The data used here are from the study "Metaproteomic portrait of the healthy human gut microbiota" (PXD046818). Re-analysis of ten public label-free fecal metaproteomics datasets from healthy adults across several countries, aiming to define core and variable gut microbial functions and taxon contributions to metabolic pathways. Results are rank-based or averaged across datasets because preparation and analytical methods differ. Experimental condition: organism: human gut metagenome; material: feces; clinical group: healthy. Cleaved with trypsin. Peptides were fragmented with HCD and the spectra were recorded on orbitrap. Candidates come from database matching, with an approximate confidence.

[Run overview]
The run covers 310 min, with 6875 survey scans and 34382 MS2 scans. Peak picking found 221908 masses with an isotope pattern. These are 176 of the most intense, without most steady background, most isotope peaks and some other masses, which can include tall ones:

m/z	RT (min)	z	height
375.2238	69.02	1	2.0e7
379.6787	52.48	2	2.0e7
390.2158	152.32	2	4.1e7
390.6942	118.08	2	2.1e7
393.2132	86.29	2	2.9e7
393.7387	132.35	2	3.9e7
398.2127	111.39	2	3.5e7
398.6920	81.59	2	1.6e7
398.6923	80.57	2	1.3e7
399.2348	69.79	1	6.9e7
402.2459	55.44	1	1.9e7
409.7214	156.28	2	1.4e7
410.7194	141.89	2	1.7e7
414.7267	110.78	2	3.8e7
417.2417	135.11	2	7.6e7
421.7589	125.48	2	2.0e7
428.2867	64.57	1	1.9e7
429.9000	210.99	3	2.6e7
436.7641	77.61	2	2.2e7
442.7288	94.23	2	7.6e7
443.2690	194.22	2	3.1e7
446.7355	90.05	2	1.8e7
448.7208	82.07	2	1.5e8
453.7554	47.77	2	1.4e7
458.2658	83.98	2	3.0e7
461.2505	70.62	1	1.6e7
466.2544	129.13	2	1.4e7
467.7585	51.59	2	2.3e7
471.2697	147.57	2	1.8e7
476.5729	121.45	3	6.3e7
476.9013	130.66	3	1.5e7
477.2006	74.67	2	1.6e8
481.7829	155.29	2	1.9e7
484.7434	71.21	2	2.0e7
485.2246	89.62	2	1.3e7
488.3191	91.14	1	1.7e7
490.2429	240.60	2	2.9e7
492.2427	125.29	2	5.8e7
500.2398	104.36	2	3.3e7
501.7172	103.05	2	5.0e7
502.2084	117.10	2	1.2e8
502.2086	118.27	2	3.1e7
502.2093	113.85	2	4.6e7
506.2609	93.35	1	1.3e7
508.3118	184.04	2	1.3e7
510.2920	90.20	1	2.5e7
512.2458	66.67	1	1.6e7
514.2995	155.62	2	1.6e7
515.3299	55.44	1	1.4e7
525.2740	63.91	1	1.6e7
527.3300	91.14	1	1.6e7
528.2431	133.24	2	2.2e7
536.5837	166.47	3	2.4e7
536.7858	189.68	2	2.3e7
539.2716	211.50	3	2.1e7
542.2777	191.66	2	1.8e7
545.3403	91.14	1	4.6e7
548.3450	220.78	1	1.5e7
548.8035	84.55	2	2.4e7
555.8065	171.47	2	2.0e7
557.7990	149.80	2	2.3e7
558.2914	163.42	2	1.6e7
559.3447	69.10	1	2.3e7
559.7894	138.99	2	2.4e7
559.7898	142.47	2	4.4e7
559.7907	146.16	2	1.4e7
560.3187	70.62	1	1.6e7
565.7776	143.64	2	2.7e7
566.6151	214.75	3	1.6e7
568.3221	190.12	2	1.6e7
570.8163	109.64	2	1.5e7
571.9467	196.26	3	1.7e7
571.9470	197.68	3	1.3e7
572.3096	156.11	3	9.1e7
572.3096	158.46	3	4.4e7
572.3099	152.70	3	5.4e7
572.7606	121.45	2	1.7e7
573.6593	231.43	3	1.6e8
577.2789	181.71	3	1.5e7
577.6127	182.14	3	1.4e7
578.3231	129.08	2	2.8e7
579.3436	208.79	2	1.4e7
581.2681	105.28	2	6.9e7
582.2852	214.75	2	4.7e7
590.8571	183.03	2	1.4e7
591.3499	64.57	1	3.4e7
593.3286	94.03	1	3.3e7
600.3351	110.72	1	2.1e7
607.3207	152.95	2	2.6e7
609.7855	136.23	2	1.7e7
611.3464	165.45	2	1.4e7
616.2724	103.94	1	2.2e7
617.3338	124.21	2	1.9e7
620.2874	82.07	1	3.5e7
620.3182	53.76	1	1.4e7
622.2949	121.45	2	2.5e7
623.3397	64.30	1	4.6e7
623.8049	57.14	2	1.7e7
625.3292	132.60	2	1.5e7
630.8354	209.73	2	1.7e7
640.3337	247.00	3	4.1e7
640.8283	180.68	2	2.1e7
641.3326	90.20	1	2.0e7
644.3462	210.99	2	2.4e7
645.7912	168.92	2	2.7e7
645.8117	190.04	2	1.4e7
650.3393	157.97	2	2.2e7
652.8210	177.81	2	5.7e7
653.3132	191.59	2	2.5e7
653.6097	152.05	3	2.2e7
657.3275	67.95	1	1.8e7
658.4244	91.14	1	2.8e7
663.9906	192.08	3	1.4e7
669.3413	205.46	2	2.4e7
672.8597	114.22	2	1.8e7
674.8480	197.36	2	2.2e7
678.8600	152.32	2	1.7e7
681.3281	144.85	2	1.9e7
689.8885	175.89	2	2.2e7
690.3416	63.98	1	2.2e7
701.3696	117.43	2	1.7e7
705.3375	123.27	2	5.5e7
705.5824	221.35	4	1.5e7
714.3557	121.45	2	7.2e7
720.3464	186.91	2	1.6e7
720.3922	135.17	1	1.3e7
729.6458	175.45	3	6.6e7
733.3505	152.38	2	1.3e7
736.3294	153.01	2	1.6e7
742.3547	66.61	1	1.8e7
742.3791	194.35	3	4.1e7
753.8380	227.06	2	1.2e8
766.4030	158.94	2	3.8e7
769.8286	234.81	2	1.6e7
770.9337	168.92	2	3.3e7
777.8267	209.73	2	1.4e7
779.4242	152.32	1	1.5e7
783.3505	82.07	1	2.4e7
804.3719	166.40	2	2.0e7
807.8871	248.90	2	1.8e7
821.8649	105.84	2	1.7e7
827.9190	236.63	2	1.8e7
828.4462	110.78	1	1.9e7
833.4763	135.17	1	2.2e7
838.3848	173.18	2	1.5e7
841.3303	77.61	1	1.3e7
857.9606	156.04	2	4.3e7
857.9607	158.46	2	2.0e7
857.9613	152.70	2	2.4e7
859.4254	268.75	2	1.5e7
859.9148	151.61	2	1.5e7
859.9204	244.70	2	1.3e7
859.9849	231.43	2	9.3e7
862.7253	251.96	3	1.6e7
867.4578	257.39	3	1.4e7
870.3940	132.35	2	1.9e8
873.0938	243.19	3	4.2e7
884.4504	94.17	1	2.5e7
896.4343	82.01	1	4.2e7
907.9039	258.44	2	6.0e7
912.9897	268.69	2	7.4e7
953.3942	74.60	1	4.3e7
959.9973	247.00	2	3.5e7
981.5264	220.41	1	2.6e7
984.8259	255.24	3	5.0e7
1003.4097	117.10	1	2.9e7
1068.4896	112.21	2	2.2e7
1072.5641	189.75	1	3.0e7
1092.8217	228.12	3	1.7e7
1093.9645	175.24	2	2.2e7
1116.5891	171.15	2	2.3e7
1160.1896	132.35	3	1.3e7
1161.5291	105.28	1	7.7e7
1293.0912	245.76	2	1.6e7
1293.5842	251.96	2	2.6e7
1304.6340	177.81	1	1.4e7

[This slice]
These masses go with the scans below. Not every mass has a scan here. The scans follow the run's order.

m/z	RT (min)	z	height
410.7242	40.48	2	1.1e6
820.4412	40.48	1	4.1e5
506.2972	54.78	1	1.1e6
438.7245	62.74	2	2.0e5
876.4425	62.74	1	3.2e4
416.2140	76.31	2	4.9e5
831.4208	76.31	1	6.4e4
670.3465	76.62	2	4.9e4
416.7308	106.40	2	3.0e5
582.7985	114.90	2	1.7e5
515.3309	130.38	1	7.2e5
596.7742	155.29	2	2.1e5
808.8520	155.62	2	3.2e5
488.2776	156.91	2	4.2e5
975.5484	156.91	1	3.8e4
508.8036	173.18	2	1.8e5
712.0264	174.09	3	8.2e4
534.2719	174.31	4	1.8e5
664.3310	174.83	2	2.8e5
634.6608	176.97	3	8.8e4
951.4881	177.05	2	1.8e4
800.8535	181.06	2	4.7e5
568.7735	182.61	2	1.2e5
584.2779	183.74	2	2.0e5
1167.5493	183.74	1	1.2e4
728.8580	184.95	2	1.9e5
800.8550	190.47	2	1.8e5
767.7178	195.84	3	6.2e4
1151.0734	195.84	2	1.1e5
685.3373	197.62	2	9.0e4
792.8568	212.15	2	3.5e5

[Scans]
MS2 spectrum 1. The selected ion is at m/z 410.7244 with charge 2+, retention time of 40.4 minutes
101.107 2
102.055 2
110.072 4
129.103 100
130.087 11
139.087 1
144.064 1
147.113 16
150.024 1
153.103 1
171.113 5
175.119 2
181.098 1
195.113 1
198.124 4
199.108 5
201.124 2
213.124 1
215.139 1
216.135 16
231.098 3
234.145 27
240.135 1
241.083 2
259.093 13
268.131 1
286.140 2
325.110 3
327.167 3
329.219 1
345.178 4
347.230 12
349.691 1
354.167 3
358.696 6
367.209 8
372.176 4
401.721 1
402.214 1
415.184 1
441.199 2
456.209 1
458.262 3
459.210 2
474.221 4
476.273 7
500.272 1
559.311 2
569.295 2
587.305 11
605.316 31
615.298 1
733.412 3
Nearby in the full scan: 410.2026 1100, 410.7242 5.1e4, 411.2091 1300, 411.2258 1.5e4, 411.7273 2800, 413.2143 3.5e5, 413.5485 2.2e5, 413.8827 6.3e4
ID: SKEELSK [90%]
Marked peaks: 147.113 y1, 234.145 y2, 347.230 y3, 476.273 y4, 605.316 y5, 733.412 y6, 367.209 y6^2+, 216.135 b2, 345.178 b3, 474.221 b4, 587.305 b5, 129.103 y1-18, 130.087 y1-17, 329.219 y3-18, 458.262 y4-18, 358.696 y6-17^2+, 198.124 b2-18, 199.108 b2-17, 327.167 b3-18, 456.209 b4-18, 569.295 b5-18, 559.311 a5, 401.721 prec-18^2+, 402.214 prec-17^2+, 201.124 int(LS), 231.098 int(EE-28), 241.083 int(EE-18), 259.093 int(EE), 354.167 int(EEL-18), 372.176 int(EEL), 459.210 int(EELS), 500.272 int(KEEL), 101.107 imm. K, 102.055 imm. E

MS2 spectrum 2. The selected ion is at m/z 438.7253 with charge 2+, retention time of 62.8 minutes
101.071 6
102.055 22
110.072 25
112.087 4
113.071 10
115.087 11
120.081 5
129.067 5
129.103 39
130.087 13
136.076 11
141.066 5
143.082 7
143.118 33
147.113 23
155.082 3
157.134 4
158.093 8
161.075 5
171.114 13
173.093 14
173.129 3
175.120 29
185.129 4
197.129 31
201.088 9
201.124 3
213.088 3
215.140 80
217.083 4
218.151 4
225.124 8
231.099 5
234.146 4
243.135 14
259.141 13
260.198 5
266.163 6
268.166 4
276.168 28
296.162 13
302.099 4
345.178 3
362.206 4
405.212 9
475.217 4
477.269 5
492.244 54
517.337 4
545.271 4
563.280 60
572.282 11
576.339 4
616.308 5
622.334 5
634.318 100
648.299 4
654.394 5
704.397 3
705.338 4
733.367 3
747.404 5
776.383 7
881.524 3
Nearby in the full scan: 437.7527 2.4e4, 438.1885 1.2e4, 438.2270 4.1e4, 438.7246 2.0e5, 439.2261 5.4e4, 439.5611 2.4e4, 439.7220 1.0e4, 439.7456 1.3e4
ID: ELAASETR [99%]
Marked peaks: 175.120 y1, 276.168 y2, 405.212 y3, 492.244 y4, 563.280 y5, 634.318 y6, 747.404 y7, 243.135 b2, 158.093 y1-17, 259.141 y2-17, 475.217 y4-17, 545.271 y5-18, 616.308 y6-18, 225.124 b2-18, 296.162 b3-18, 102.055 a1, 215.140 a2, 115.087 int(AA-28), 143.082 int(AA), 157.134 int(LA-28), 185.129 int(LA), 213.088 int(ET-18), 217.083 int(SE), 231.099 int(ET), 112.087 imm. R-17

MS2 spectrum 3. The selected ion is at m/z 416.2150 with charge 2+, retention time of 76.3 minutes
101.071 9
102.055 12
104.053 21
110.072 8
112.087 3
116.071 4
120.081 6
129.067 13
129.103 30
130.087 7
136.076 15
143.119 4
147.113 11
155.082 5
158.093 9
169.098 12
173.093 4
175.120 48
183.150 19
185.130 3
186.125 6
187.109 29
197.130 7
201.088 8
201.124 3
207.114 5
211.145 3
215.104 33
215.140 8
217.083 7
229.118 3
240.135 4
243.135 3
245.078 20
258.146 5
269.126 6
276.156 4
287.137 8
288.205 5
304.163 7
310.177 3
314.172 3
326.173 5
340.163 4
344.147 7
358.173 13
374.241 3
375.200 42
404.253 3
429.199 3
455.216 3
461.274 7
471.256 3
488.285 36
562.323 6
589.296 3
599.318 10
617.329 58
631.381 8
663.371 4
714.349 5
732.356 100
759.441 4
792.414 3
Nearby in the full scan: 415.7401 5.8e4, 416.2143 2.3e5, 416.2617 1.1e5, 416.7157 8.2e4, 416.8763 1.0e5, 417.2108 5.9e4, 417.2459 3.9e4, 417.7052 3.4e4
ID: VDEIAER [99%]
Marked peaks: 175.120 y1, 304.163 y2, 375.200 y3, 488.285 y4, 617.329 y5, 732.356 y6, 215.104 b2, 344.147 b3, 158.093 y1-17, 287.137 y2-17, 358.173 y3-17, 471.256 y4-17, 599.318 y5-18, 714.349 y6-18, 187.109 a2, 173.093 int(AE-28), 185.130 int(IA), 201.088 int(AE), 215.140 int(EI-28), 217.083 int(DE-28), 243.135 int(EI), 245.078 int(DE), 314.172 int(EIA), 429.199 int(DEIA), 102.055 imm. E, 112.087 imm. R-17

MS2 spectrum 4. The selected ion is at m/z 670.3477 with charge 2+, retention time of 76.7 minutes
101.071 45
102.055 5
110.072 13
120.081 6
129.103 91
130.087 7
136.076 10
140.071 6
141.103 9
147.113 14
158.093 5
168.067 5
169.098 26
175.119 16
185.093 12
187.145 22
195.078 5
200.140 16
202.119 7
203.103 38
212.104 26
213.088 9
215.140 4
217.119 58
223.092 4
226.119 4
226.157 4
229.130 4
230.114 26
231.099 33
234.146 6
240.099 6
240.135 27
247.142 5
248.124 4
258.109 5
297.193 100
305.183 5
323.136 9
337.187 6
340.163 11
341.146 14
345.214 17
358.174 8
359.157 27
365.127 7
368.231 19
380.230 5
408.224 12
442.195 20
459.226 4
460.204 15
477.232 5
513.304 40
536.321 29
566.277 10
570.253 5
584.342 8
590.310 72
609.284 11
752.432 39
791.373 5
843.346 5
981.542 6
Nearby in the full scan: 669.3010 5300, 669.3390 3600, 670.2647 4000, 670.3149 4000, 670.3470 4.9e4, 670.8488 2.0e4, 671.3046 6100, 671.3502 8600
ID: TEQTQPAAPAKPT [99%]
Marked peaks: 217.119 y2, 345.214 y3, 513.304 y5, 584.342 y6, 752.432 y8, 981.542 y10, 231.099 b2, 359.157 b3, 460.204 b4, 102.055 y1-18, 213.088 b2-18, 341.146 b3-18, 442.195 b4-18, 570.253 b5-18, 203.103 a2, 240.135 int(PAA), 297.193 int(PAK), 337.187 int(PAAP), 340.163 int(QTQ-18), 358.174 int(QTQ), 368.231 int(APAK), 408.224 int(PAAPA), 536.321 int(PAAPAK), 101.071 imm. Q

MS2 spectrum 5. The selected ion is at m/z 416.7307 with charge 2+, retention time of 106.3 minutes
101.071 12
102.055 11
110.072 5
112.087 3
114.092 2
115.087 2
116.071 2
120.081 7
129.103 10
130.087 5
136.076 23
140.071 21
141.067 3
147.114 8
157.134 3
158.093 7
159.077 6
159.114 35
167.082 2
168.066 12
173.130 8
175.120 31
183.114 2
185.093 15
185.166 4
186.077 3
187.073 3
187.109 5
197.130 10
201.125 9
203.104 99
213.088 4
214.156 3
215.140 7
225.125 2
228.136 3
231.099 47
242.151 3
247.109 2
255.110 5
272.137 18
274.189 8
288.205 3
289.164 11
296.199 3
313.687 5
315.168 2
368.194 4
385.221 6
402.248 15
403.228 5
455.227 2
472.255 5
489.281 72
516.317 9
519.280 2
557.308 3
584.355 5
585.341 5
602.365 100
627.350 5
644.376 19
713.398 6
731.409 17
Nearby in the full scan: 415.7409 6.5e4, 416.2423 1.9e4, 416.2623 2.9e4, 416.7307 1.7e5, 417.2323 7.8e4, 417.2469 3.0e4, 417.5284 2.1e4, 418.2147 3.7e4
ID: TELSLNR [99%]
Marked peaks: 175.120 y1, 289.164 y2, 402.248 y3, 489.281 y4, 602.365 y5, 731.409 y6, 231.099 b2, 158.093 y1-17, 272.137 y2-17, 385.221 y3-17, 472.255 y4-17, 584.355 y5-18, 585.341 y5-17, 713.398 y6-18, 213.088 b2-18, 203.104 a2, 173.130 int(LS-28), 183.114 int(LS-18), 201.125 int(LS), 228.136 int(LN), 315.168 int(SLN), 102.055 imm. E, 112.087 imm. R-17

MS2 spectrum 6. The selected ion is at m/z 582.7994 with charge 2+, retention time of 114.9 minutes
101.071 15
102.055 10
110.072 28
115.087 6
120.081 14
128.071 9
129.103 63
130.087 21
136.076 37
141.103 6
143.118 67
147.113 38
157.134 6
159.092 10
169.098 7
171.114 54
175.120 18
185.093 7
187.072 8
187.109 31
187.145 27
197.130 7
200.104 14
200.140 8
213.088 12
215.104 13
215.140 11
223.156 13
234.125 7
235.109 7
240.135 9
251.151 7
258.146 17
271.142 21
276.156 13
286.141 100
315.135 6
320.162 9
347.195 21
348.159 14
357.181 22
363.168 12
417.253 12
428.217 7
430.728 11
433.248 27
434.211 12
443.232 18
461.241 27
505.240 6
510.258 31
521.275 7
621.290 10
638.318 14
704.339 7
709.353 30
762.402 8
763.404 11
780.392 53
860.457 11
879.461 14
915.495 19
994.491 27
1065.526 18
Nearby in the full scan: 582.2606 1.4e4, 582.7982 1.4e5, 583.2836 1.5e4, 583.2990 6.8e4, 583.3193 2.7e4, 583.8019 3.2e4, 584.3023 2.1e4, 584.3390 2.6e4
ID: VADVAAQYAEK [99%]
Marked peaks: 147.113 y1, 276.156 y2, 347.195 y3, 510.258 y4, 638.318 y5, 709.353 y6, 780.392 y7, 879.461 y8, 994.491 y9, 1065.526 y10, 171.114 b2, 286.141 b3, 129.103 y1-18, 130.087 y1-17, 621.290 y5-17, 143.118 a2, 258.146 a3, 187.072 int(AD), 187.109 int(DV-28), 200.104 int(AQ), 215.104 int(DV), 235.109 int(YA), 271.142 int(AAQ), 357.181 int(ADVA), 363.168 int(AQY), 101.071 imm. Q, 102.055 imm. E, 136.076 imm. Y

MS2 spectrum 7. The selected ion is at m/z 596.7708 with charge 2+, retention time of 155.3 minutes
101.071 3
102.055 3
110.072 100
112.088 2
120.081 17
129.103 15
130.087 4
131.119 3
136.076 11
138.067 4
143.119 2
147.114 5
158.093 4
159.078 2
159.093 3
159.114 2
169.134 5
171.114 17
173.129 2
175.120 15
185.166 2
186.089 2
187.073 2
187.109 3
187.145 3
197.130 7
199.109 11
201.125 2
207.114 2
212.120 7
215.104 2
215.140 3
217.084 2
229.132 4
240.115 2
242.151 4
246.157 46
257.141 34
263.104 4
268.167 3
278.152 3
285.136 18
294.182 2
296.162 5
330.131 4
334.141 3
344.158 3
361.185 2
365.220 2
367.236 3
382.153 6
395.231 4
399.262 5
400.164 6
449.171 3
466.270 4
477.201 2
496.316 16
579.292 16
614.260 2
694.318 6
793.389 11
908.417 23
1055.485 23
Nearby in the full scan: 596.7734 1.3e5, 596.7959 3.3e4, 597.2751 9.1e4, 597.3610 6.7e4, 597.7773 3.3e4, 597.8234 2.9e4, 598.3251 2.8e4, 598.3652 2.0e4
ID: HFDVDAFDAR [99%]
Marked peaks: 175.120 y1, 246.157 y2, 361.185 y3, 579.292 y5, 694.318 y6, 793.389 y7, 908.417 y8, 1055.485 y9, 285.136 b2, 400.164 b3, 614.260 b5, 158.093 y1-17, 229.132 y2-17, 344.158 y3-17, 382.153 b3-18, 257.141 a2, 159.078 int(DA-28), 187.073 int(DA), 187.109 int(DV-28), 215.104 int(DV), 263.104 int(FD), 330.131 int(DVD), 334.141 int(DAF), 449.171 int(DAFD), 477.201 int(FDVD), 110.072 imm. H, 112.088 imm. R-17, 120.081 imm. F

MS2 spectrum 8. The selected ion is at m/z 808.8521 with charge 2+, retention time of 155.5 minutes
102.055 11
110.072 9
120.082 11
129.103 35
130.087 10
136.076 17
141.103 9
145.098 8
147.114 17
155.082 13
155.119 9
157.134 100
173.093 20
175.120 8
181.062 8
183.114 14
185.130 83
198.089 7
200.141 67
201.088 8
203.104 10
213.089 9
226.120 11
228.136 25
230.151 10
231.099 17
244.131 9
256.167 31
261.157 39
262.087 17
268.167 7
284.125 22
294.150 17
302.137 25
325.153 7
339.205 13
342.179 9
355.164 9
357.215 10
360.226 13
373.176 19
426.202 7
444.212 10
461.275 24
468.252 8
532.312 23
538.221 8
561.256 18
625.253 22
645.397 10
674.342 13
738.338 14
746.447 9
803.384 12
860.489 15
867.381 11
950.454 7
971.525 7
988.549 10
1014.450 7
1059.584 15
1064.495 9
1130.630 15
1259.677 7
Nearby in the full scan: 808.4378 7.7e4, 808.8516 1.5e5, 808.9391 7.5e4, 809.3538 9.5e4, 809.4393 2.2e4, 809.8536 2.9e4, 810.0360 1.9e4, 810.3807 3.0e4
ID: NLNM[Oxidation]NFELSDEM[Oxidation]K [99%]
Marked peaks: 147.114 y1, 294.150 y2, 538.221 y4, 625.253 y5, 738.338 y6, 867.381 y7, 1014.450 y8, 228.136 b2, 342.179 b3, 129.103 y1-18, 130.087 y1-17, 230.151 y2-64, 561.256 y5-64, 674.342 y6-64, 803.384 y7-64, 950.454 y8-64, 1064.495 y9-64, 325.153 b3-17, 200.141 a2, 102.055 imm. E, 120.082 imm. F

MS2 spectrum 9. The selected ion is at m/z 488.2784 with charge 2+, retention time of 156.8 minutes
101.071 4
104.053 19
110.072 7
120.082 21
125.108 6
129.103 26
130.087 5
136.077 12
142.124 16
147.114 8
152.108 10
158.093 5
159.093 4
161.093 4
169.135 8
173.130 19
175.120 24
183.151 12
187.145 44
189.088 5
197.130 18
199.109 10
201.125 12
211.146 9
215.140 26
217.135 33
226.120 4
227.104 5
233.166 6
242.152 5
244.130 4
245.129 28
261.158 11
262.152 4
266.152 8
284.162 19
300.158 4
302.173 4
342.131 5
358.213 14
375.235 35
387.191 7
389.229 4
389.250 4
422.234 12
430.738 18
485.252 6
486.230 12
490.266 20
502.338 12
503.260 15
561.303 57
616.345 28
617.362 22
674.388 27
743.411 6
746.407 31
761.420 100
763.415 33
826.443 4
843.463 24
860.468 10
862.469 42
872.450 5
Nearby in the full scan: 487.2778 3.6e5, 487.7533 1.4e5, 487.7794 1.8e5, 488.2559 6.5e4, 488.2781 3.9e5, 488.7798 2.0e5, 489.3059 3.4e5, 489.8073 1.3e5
ID: LTSLADLSR [99%]
Marked peaks: 175.120 y1, 262.152 y2, 375.235 y3, 490.266 y4, 561.303 y5, 674.388 y6, 761.420 y7, 862.469 y8, 215.140 b2, 302.173 b3, 158.093 y1-17, 245.129 y2-17, 358.213 y3-17, 743.411 y7-18, 197.130 b2-18, 284.162 b3-18, 187.145 a2, 161.093 int(TS-28), 173.130 int(SL-28), 189.088 int(TS), 201.125 int(SL), 300.158 int(LAD), 387.191 int(SLAD)

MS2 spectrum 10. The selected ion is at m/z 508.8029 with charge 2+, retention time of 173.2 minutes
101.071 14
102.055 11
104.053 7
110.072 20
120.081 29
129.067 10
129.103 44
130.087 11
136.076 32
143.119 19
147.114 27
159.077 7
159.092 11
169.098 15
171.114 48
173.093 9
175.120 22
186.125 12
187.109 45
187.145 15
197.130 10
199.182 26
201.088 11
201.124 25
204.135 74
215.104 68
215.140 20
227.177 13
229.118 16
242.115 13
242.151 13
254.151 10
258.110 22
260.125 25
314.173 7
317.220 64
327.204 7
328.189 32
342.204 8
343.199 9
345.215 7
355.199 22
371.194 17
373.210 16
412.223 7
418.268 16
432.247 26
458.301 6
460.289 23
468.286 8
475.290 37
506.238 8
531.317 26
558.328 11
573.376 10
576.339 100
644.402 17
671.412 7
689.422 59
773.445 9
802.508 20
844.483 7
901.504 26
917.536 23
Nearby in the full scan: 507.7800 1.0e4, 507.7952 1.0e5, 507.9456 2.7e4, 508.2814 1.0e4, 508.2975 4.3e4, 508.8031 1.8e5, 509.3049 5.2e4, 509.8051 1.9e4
ID: VDIITGTLGK [99%]
Marked peaks: 147.114 y1, 204.135 y2, 317.220 y3, 418.268 y4, 475.290 y5, 576.339 y6, 689.422 y7, 345.215 y7^2+, 802.508 y8, 917.536 y9, 215.104 b2, 328.189 b3, 129.103 y1-18, 130.087 y1-17, 186.125 y2-18, 558.328 y6-18, 671.412 y7-18, 187.109 a2, 159.077 int(TG), 187.145 int(IT-28), 197.130 int(IT-18), 199.182 int(II-28), 201.124 int(DI-28), 215.140 int(IT), 227.177 int(II), 229.118 int(DI), 242.115 int(TGT-18), 260.125 int(TGT), 342.204 int(DII), 373.210 int(ITGT)
Probable second peptide in the scan: LGAEIVDLGK, charge 2, m/z 507.80; its peaks: 171.114 b2, 242.151 b3, 371.194 b4, 432.247 y4, 531.317 y5, 644.402 y6, 773.445 y7, 844.483 y8, 901.504 y9

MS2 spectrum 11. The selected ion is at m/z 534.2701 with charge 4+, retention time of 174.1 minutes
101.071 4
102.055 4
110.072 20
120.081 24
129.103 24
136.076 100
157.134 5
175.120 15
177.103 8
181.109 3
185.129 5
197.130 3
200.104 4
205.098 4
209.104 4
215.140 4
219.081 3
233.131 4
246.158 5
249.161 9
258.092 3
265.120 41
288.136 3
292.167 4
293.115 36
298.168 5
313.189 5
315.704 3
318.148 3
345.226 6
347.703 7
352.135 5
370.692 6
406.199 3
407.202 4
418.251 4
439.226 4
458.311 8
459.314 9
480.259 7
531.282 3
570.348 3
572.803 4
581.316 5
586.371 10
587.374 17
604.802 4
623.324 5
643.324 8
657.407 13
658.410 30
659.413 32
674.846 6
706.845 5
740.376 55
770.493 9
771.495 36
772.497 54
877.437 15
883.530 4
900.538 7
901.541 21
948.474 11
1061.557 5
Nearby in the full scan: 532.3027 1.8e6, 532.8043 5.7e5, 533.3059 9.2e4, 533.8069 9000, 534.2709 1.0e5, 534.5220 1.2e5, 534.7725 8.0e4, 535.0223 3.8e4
ID: LYKM[Oxidation]AVGFM[Oxidation]LAHPYGFTR [99%]
Marked peaks: 175.120 y1, 480.259 y4, 643.324 y5, 740.376 y6, 370.692 y6^2+, 877.437 y7, 439.226 y7^2+, 948.474 y8, 1061.557 y9, 531.282 y9^2+, 604.802 y10^2+, 706.845 y12^2+, 623.324 b5, 572.803 y10-64^2+, 674.846 y12-64^2+, 249.161 a2, 318.148 int(M[Oxidation]AV), 352.135 int(GFM[Oxidation]), 110.072 imm. H, 120.081 imm. F, 136.076 imm. Y

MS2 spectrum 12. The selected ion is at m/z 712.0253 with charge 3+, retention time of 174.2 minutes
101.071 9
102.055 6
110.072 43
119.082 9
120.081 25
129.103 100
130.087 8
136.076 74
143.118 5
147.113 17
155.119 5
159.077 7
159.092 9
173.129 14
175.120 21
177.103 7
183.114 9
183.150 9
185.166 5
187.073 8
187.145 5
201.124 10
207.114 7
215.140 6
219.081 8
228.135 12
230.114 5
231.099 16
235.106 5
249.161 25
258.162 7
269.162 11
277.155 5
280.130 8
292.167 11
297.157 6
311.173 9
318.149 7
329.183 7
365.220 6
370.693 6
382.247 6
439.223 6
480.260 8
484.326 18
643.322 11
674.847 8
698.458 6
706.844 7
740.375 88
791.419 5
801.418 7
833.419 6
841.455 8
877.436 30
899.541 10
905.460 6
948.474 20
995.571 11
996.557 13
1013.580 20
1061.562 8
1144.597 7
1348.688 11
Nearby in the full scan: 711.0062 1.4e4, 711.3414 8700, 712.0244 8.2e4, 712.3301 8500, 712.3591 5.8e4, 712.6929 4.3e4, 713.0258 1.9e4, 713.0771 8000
The same neutral mass as scan 11, at another charge and at about the same time. The peaks in common include that scan's y5, y6, y6^2+, y7, y7^2+, y8, y9 and y12^2+.
ID: LYKM[Oxidation]AVGFM[Oxidation]LAHPYGFTR [99%]
Marked peaks: 175.120 y1, 480.260 y4, 643.322 y5, 740.375 y6, 370.693 y6^2+, 877.436 y7, 439.223 y7^2+, 948.474 y8, 1061.562 y9, 706.844 y12^2+, 277.155 b2, 258.162 y2-18, 1144.597 y10-64, 1348.688 y12-64, 674.847 y12-64^2+, 249.161 a2, 219.081 int(M[Oxidation]A), 228.135 int(AVG), 292.167 int(YK), 318.149 int(M[Oxidation]AV), 110.072 imm. H, 120.081 imm. F, 136.076 imm. Y

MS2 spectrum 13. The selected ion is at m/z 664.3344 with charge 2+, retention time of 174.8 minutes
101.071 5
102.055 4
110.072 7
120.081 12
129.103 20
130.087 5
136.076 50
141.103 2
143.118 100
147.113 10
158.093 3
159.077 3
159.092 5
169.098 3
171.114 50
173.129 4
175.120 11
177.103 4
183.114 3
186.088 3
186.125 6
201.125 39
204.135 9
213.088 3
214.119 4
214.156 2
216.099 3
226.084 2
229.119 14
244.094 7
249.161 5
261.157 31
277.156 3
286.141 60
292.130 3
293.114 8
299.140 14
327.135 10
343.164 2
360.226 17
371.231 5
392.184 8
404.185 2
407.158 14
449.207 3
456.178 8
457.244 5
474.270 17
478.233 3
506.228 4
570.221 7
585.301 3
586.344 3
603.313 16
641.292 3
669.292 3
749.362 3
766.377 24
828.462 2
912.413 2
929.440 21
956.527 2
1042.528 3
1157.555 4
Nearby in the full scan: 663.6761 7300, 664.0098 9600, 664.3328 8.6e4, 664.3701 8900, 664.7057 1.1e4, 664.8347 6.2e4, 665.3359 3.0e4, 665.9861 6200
ID: GIDIYYENVGGK [99%]
Marked peaks: 147.113 y1, 204.135 y2, 261.157 y3, 360.226 y4, 474.270 y5, 603.313 y6, 766.377 y7, 929.440 y8, 1042.528 y9, 1157.555 y10, 171.114 b2, 286.141 b3, 129.103 y1-18, 130.087 y1-17, 186.125 y2-18, 457.244 y5-17, 585.301 y6-18, 912.413 y8-17, 143.118 a2, 201.125 int(ID-28), 214.119 int(NV), 216.099 int(EN-28), 226.084 int(EN-18), 229.119 int(ID), 244.094 int(EN), 249.161 int(IY-28), 277.156 int(IY), 293.114 int(YE), 299.140 int(YY-28), 327.135 int(YY), 343.164 int(ENV), 392.184 int(DIY), 407.158 int(YEN), 456.178 int(YYE), 506.228 int(YENV), 570.221 int(YYEN), 102.055 imm. E, 136.076 imm. Y

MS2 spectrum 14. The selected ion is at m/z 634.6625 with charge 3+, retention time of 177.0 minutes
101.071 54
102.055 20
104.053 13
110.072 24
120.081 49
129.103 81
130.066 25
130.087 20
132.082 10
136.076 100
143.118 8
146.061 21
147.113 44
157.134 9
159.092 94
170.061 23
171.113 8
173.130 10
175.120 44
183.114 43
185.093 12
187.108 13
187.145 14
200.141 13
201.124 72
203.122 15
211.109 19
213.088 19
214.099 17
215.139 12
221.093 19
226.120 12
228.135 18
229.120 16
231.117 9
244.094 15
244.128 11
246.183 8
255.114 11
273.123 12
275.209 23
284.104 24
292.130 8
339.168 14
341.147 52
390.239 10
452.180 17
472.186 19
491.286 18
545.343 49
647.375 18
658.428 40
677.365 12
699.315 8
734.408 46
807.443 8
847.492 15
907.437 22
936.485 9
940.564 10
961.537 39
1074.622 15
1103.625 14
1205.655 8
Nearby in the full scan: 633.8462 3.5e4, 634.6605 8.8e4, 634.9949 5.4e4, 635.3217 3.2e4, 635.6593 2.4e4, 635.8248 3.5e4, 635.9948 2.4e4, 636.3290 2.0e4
ID: EVQPDQMINISGSLDKK [99%]
Marked peaks: 147.113 y1, 275.209 y2, 390.239 y3, 647.375 y6, 734.408 y7, 847.492 y8, 961.537 y9, 1074.622 y10, 1205.655 y11, 229.120 b2, 129.103 y1-18, 130.087 y1-17, 187.108 y3-17^2+, 211.109 b2-18, 339.168 b3-18, 102.055 a1, 201.124 a2, 341.147 int(QPD), 472.186 int(PDQM), 699.315 int(PDQMIN), 101.071 imm. Q, 104.053 imm. M

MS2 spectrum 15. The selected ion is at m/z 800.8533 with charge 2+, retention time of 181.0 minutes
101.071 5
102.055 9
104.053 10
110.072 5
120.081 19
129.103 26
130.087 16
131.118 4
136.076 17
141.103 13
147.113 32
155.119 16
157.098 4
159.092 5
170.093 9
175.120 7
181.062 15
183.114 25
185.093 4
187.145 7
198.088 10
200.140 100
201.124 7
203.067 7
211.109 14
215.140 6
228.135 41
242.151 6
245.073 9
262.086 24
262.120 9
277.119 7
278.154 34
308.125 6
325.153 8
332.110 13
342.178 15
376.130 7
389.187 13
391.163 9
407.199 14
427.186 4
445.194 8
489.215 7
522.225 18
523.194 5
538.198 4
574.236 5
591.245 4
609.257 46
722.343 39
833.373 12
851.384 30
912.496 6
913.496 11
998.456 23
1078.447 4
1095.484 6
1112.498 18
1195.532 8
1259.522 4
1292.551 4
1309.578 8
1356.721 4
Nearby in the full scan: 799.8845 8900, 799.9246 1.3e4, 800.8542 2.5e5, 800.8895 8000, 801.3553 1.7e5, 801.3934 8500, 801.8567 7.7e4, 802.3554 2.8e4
Relative to scan 8, the neutral mass is about 16.00 Da lighter. The peaks in common include scan 8's b2, b3 and y1. Moved by the same mass: that scan's y2 to 278.154, y4 to 522.225, y5 to 609.257, y6 to 722.343, y7 to 851.384.
ID: NLNM[Oxidation]NFELSDEMK [99%]
Marked peaks: 147.113 y1, 278.154 y2, 407.199 y3, 522.225 y4, 609.257 y5, 722.343 y6, 851.384 y7, 998.456 y8, 1112.498 y9, 1259.522 y10, 228.135 b2, 342.178 b3, 489.215 b4, 129.103 y1-18, 130.087 y1-17, 389.187 y3-18, 591.245 y5-18, 833.373 y7-18, 1195.532 y10-64, 1309.578 y11-64, 211.109 b2-17, 325.153 b3-17, 200.140 a2, 183.114 int(LS-18), 201.124 int(LS), 203.067 int(SD), 262.086 int(NM[Oxidation]), 262.120 int(NF), 277.119 int(FE), 332.110 int(SDE), 376.130 int(NM[Oxidation]N), 391.163 int(NFE), 445.194 int(ELSD), 538.198 int(M[Oxidation]NFE), 102.055 imm. E, 104.053 imm. M, 120.081 imm. F

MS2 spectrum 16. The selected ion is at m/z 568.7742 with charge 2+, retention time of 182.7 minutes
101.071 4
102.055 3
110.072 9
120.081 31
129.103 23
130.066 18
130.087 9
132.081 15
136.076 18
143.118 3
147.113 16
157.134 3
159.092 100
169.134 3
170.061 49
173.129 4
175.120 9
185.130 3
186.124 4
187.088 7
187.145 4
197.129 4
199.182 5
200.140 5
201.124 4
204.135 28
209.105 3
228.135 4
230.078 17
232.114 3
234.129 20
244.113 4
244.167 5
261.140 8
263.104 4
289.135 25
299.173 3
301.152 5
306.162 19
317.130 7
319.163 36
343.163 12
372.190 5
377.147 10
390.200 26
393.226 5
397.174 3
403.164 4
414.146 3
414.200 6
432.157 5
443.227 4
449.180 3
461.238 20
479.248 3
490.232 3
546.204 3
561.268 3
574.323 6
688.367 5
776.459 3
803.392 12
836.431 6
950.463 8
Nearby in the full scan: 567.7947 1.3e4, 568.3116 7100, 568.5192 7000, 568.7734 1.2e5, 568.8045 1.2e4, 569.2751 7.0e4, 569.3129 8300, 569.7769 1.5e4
ID: WFDNLAAN[Deamidated]GK [99%]
Marked peaks: 147.113 y1, 204.135 y2, 319.163 y3, 390.200 y4, 461.238 y5, 574.323 y6, 688.367 y7, 803.392 y8, 950.463 y9, 449.180 b3, 129.103 y1-18, 130.087 y1-17, 186.124 y2-18, 301.152 y3-18, 372.190 y4-18, 546.204 b4-17, 306.162 a2, 157.134 int(LA-28), 185.130 int(LA), 200.140 int(NL-28), 228.135 int(NL), 230.078 int(DN), 263.104 int(FD), 299.173 int(NLA), 343.163 int(DNL), 377.147 int(FDN), 414.200 int(DNLA), 490.232 int(FDNL), 120.081 imm. F, 159.092 imm. W

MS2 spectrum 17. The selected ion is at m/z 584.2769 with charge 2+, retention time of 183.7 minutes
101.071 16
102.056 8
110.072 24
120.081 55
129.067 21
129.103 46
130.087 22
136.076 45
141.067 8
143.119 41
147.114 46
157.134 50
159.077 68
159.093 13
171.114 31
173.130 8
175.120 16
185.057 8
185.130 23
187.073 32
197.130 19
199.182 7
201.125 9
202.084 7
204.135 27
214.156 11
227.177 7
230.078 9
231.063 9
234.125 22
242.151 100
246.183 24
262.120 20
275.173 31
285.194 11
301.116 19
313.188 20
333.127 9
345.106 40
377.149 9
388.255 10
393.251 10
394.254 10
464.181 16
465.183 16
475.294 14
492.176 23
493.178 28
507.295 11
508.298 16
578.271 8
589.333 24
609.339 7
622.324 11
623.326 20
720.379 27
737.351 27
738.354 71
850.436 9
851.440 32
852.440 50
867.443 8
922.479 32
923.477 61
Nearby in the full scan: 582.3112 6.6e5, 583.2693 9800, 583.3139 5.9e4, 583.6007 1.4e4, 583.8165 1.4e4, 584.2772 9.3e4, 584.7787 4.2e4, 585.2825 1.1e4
ID: DANFMNSLAGK [99%]
Marked peaks: 147.114 y1, 204.135 y2, 275.173 y3, 388.255 y4, 475.294 y5, 589.333 y6, 720.379 y7, 867.443 y8, 187.073 b2, 301.116 b3, 129.103 y1-18, 130.087 y1-17, 159.077 a2, 242.151 int(LAG), 333.127 int(MNS), 120.081 imm. F

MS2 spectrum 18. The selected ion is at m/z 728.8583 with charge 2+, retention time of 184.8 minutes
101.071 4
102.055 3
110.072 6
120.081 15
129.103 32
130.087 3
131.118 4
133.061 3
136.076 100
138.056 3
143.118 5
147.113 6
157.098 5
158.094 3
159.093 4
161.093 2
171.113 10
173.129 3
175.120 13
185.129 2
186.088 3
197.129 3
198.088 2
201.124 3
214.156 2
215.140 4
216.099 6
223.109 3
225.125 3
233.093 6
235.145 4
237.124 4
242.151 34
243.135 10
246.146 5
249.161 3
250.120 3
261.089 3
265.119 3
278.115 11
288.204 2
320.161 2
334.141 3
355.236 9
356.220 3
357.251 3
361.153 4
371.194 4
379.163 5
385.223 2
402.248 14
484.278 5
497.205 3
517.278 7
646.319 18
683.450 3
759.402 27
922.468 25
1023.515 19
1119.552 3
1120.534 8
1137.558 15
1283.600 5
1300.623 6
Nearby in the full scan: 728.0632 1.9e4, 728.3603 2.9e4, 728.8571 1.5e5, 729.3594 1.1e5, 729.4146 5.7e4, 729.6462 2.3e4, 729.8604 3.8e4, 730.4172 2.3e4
ID: GVYNTYIEDNLR [99%]
Marked peaks: 175.120 y1, 288.204 y2, 402.248 y3, 517.278 y4, 646.319 y5, 759.402 y6, 922.468 y7, 1023.515 y8, 1137.558 y9, 1300.623 y10, 157.098 b2, 320.161 b3, 158.094 y1-17, 385.223 y3-17, 1119.552 y9-18, 1120.534 y9-17, 1283.600 y10-17, 129.103 a2, 198.088 int(NT-18), 215.140 int(IE-28), 216.099 int(NT), 225.125 int(IE-18), 237.124 int(TY-28), 243.135 int(IE), 250.120 int(YN-28), 265.119 int(TY), 278.115 int(YN), 361.153 int(YNT-18), 379.163 int(YNT), 102.055 imm. E, 136.076 imm. Y

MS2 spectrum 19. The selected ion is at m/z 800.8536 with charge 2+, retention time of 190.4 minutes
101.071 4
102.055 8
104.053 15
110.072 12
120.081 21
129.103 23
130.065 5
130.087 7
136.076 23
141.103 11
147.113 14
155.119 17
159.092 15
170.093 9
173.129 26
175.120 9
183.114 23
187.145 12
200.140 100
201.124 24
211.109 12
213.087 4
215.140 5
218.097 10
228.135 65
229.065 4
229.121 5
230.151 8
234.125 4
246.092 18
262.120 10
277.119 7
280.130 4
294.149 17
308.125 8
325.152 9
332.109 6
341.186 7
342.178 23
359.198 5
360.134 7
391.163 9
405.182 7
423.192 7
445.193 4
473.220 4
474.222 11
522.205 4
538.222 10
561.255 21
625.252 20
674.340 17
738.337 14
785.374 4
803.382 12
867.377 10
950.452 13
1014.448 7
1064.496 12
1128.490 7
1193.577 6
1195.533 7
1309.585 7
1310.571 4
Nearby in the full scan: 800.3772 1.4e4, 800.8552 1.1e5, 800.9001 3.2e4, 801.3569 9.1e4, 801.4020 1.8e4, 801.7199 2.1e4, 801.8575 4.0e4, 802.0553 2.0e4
Same precursor as scan 15, but 9 min later. A modification may sit on another residue here, which would move the fragments between the two sites. Shared peaks include scan 15's b2, b3 and y1.
ID: NLNMNFELSDEM[Oxidation]K [99%]
Marked peaks: 147.113 y1, 294.149 y2, 423.192 y3, 538.222 y4, 625.252 y5, 738.337 y6, 867.377 y7, 1014.448 y8, 1128.490 y9, 228.135 b2, 342.178 b3, 473.220 b4, 129.103 y1-18, 130.087 y1-17, 230.151 y2-64, 277.119 y2-17, 405.182 y3-18, 474.222 y4-64, 561.255 y5-64, 674.340 y6-64, 803.382 y7-64, 950.452 y8-64, 1064.496 y9-64, 1195.533 y10-64, 1309.585 y11-64, 211.109 b2-17, 325.152 b3-17, 200.140 a2, 173.129 int(LS-28), 183.114 int(LS-18), 201.124 int(LS), 218.097 int(NM-28), 234.125 int(NF-28), 246.092 int(NM), 262.120 int(NF), 332.109 int(SDE), 360.134 int(NMN), 391.163 int(NFE), 445.193 int(ELSD), 522.205 int(MNFE), 102.055 imm. E, 104.053 imm. M, 120.081 imm. F

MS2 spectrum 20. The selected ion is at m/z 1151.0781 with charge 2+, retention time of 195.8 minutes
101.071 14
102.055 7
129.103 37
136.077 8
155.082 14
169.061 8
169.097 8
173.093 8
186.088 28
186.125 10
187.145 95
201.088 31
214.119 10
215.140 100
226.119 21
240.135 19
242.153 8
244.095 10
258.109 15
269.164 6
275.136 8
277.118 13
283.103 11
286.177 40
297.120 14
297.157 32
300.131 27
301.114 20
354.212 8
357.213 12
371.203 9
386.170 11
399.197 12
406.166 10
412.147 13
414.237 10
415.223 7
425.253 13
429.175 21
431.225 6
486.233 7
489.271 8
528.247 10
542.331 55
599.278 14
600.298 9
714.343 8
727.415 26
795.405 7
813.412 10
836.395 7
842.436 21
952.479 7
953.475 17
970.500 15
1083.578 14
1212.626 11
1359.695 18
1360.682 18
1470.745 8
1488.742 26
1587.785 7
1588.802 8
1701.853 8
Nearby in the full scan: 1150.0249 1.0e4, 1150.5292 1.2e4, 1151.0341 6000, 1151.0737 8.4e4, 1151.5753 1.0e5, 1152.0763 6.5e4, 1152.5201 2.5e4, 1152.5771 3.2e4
ID: TLAEGQNVEFEIQDGQKGPAAV [99%]
Marked peaks: 357.213 y4, 414.237 y5, 542.331 y6, 727.415 y8, 842.436 y9, 970.500 y10, 1083.578 y11, 1212.626 y12, 1359.695 y13, 1488.742 y14, 1701.853 y16, 215.140 b2, 286.177 b3, 415.223 b4, 600.298 b6, 714.343 b7, 813.412 b8, 242.153 y3-18, 952.479 y10-18, 953.475 y10-17, 1470.745 y14-18, 795.405 b8-18, 187.145 a2, 155.082 int(GP), 169.097 int(PA), 173.093 int(AE-28), 186.088 int(GQ), 186.125 int(KG), 201.088 int(AE), 214.119 int(NV), 226.119 int(GPA), 240.135 int(PAA), 244.095 int(QD), 258.109 int(AEG), 277.118 int(EF), 297.157 int(GPAA), 300.131 int(GQN), 301.114 int(QDG), 371.203 int(GQKG), 386.170 int(AEGQ), 429.175 int(EGQN), 101.071 imm. Q, 102.055 imm. E

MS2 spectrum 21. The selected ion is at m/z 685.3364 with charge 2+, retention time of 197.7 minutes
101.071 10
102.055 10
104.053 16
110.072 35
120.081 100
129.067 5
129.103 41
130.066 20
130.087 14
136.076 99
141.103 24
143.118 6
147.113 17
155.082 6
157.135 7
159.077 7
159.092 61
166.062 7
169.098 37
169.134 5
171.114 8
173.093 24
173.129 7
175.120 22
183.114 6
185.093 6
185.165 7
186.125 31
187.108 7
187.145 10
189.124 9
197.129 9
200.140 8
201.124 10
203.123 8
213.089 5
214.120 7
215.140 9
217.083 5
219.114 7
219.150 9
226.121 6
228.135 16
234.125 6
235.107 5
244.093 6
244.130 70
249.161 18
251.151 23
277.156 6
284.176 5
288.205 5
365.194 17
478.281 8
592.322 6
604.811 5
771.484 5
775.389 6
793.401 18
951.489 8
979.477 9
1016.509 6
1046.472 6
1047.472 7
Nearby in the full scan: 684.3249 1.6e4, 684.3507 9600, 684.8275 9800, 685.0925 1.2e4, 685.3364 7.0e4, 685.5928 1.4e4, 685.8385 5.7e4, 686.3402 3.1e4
ID: LHNLNSNWFPAG [99%]
Marked peaks: 244.130 y3, 251.151 b2, 365.194 b3, 478.281 b4, 592.322 b5, 793.401 b7, 979.477 b8, 129.067 y2-18, 226.121 y3-18, 775.389 b7-18, 951.489 a8, 110.072 imm. H, 120.081 imm. F, 159.092 imm. W

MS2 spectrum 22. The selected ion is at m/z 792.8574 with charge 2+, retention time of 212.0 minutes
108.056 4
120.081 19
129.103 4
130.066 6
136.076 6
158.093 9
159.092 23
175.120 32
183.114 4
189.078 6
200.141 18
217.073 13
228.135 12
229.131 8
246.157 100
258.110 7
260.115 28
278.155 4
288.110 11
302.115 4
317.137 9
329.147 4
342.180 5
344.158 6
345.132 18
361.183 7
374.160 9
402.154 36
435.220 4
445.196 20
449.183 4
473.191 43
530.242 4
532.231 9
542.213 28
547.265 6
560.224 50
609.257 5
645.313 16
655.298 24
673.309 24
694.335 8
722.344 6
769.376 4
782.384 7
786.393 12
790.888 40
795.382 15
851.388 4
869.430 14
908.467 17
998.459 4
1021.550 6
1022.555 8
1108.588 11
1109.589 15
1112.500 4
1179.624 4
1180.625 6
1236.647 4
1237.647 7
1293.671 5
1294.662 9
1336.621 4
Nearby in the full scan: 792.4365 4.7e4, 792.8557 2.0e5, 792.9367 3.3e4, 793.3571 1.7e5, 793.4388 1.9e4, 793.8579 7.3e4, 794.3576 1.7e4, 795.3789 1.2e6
Compared with scan 15, the neutral mass is about 15.99 Da lighter. The peaks in common include that scan's b2, b3, y2, y5, y6, y7, y8 and y9.
ID: NLNMNFELSDEMK [90%]
Marked peaks: 278.155 y2, 609.257 y5, 722.344 y6, 851.388 y7, 998.459 y8, 1112.500 y9, 228.135 b2, 342.180 b3, 129.103 y1-18, 200.141 a2, 120.081 imm. F

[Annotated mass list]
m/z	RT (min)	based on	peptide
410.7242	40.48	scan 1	SKEELSK
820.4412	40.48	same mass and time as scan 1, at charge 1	SKEELSK
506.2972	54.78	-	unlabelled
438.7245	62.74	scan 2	ELAASETR
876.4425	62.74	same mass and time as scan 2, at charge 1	ELAASETR
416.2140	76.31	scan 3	VDEIAER
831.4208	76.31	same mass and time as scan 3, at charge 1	VDEIAER
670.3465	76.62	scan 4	TEQTQPAAPAKPT
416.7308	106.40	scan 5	TELSLNR
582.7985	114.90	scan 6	VADVAAQYAEK
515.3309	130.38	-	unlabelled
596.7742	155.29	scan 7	HFDVDAFDAR
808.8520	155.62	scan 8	NLNM[Oxidation]NFELSDEM[Oxidation]K
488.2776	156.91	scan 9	LTSLADLSR
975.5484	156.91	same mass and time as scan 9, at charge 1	LTSLADLSR
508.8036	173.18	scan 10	VDIITGTLGK
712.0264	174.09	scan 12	LYKM[Oxidation]AVGFM[Oxidation]LAHPYGFTR
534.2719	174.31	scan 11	LYKM[Oxidation]AVGFM[Oxidation]LAHPYGFTR
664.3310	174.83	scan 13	GIDIYYENVGGK
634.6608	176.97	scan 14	EVQPDQMINISGSLDKK
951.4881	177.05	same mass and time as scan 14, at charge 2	EVQPDQMINISGSLDKK
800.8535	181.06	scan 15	NLNM[Oxidation]NFELSDEMK
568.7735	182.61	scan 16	WFDNLAAN[Deamidated]GK
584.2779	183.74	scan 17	DANFMNSLAGK
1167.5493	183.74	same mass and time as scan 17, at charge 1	DANFMNSLAGK
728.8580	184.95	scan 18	GVYNTYIEDNLR
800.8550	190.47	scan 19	NLNMNFELSDEM[Oxidation]K
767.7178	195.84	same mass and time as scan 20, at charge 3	TLAEGQNVEFEIQDGQKGPAAV
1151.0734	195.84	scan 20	TLAEGQNVEFEIQDGQKGPAAV
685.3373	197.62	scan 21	LHNLNSNWFPAG
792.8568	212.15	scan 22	NLNMNFELSDEMK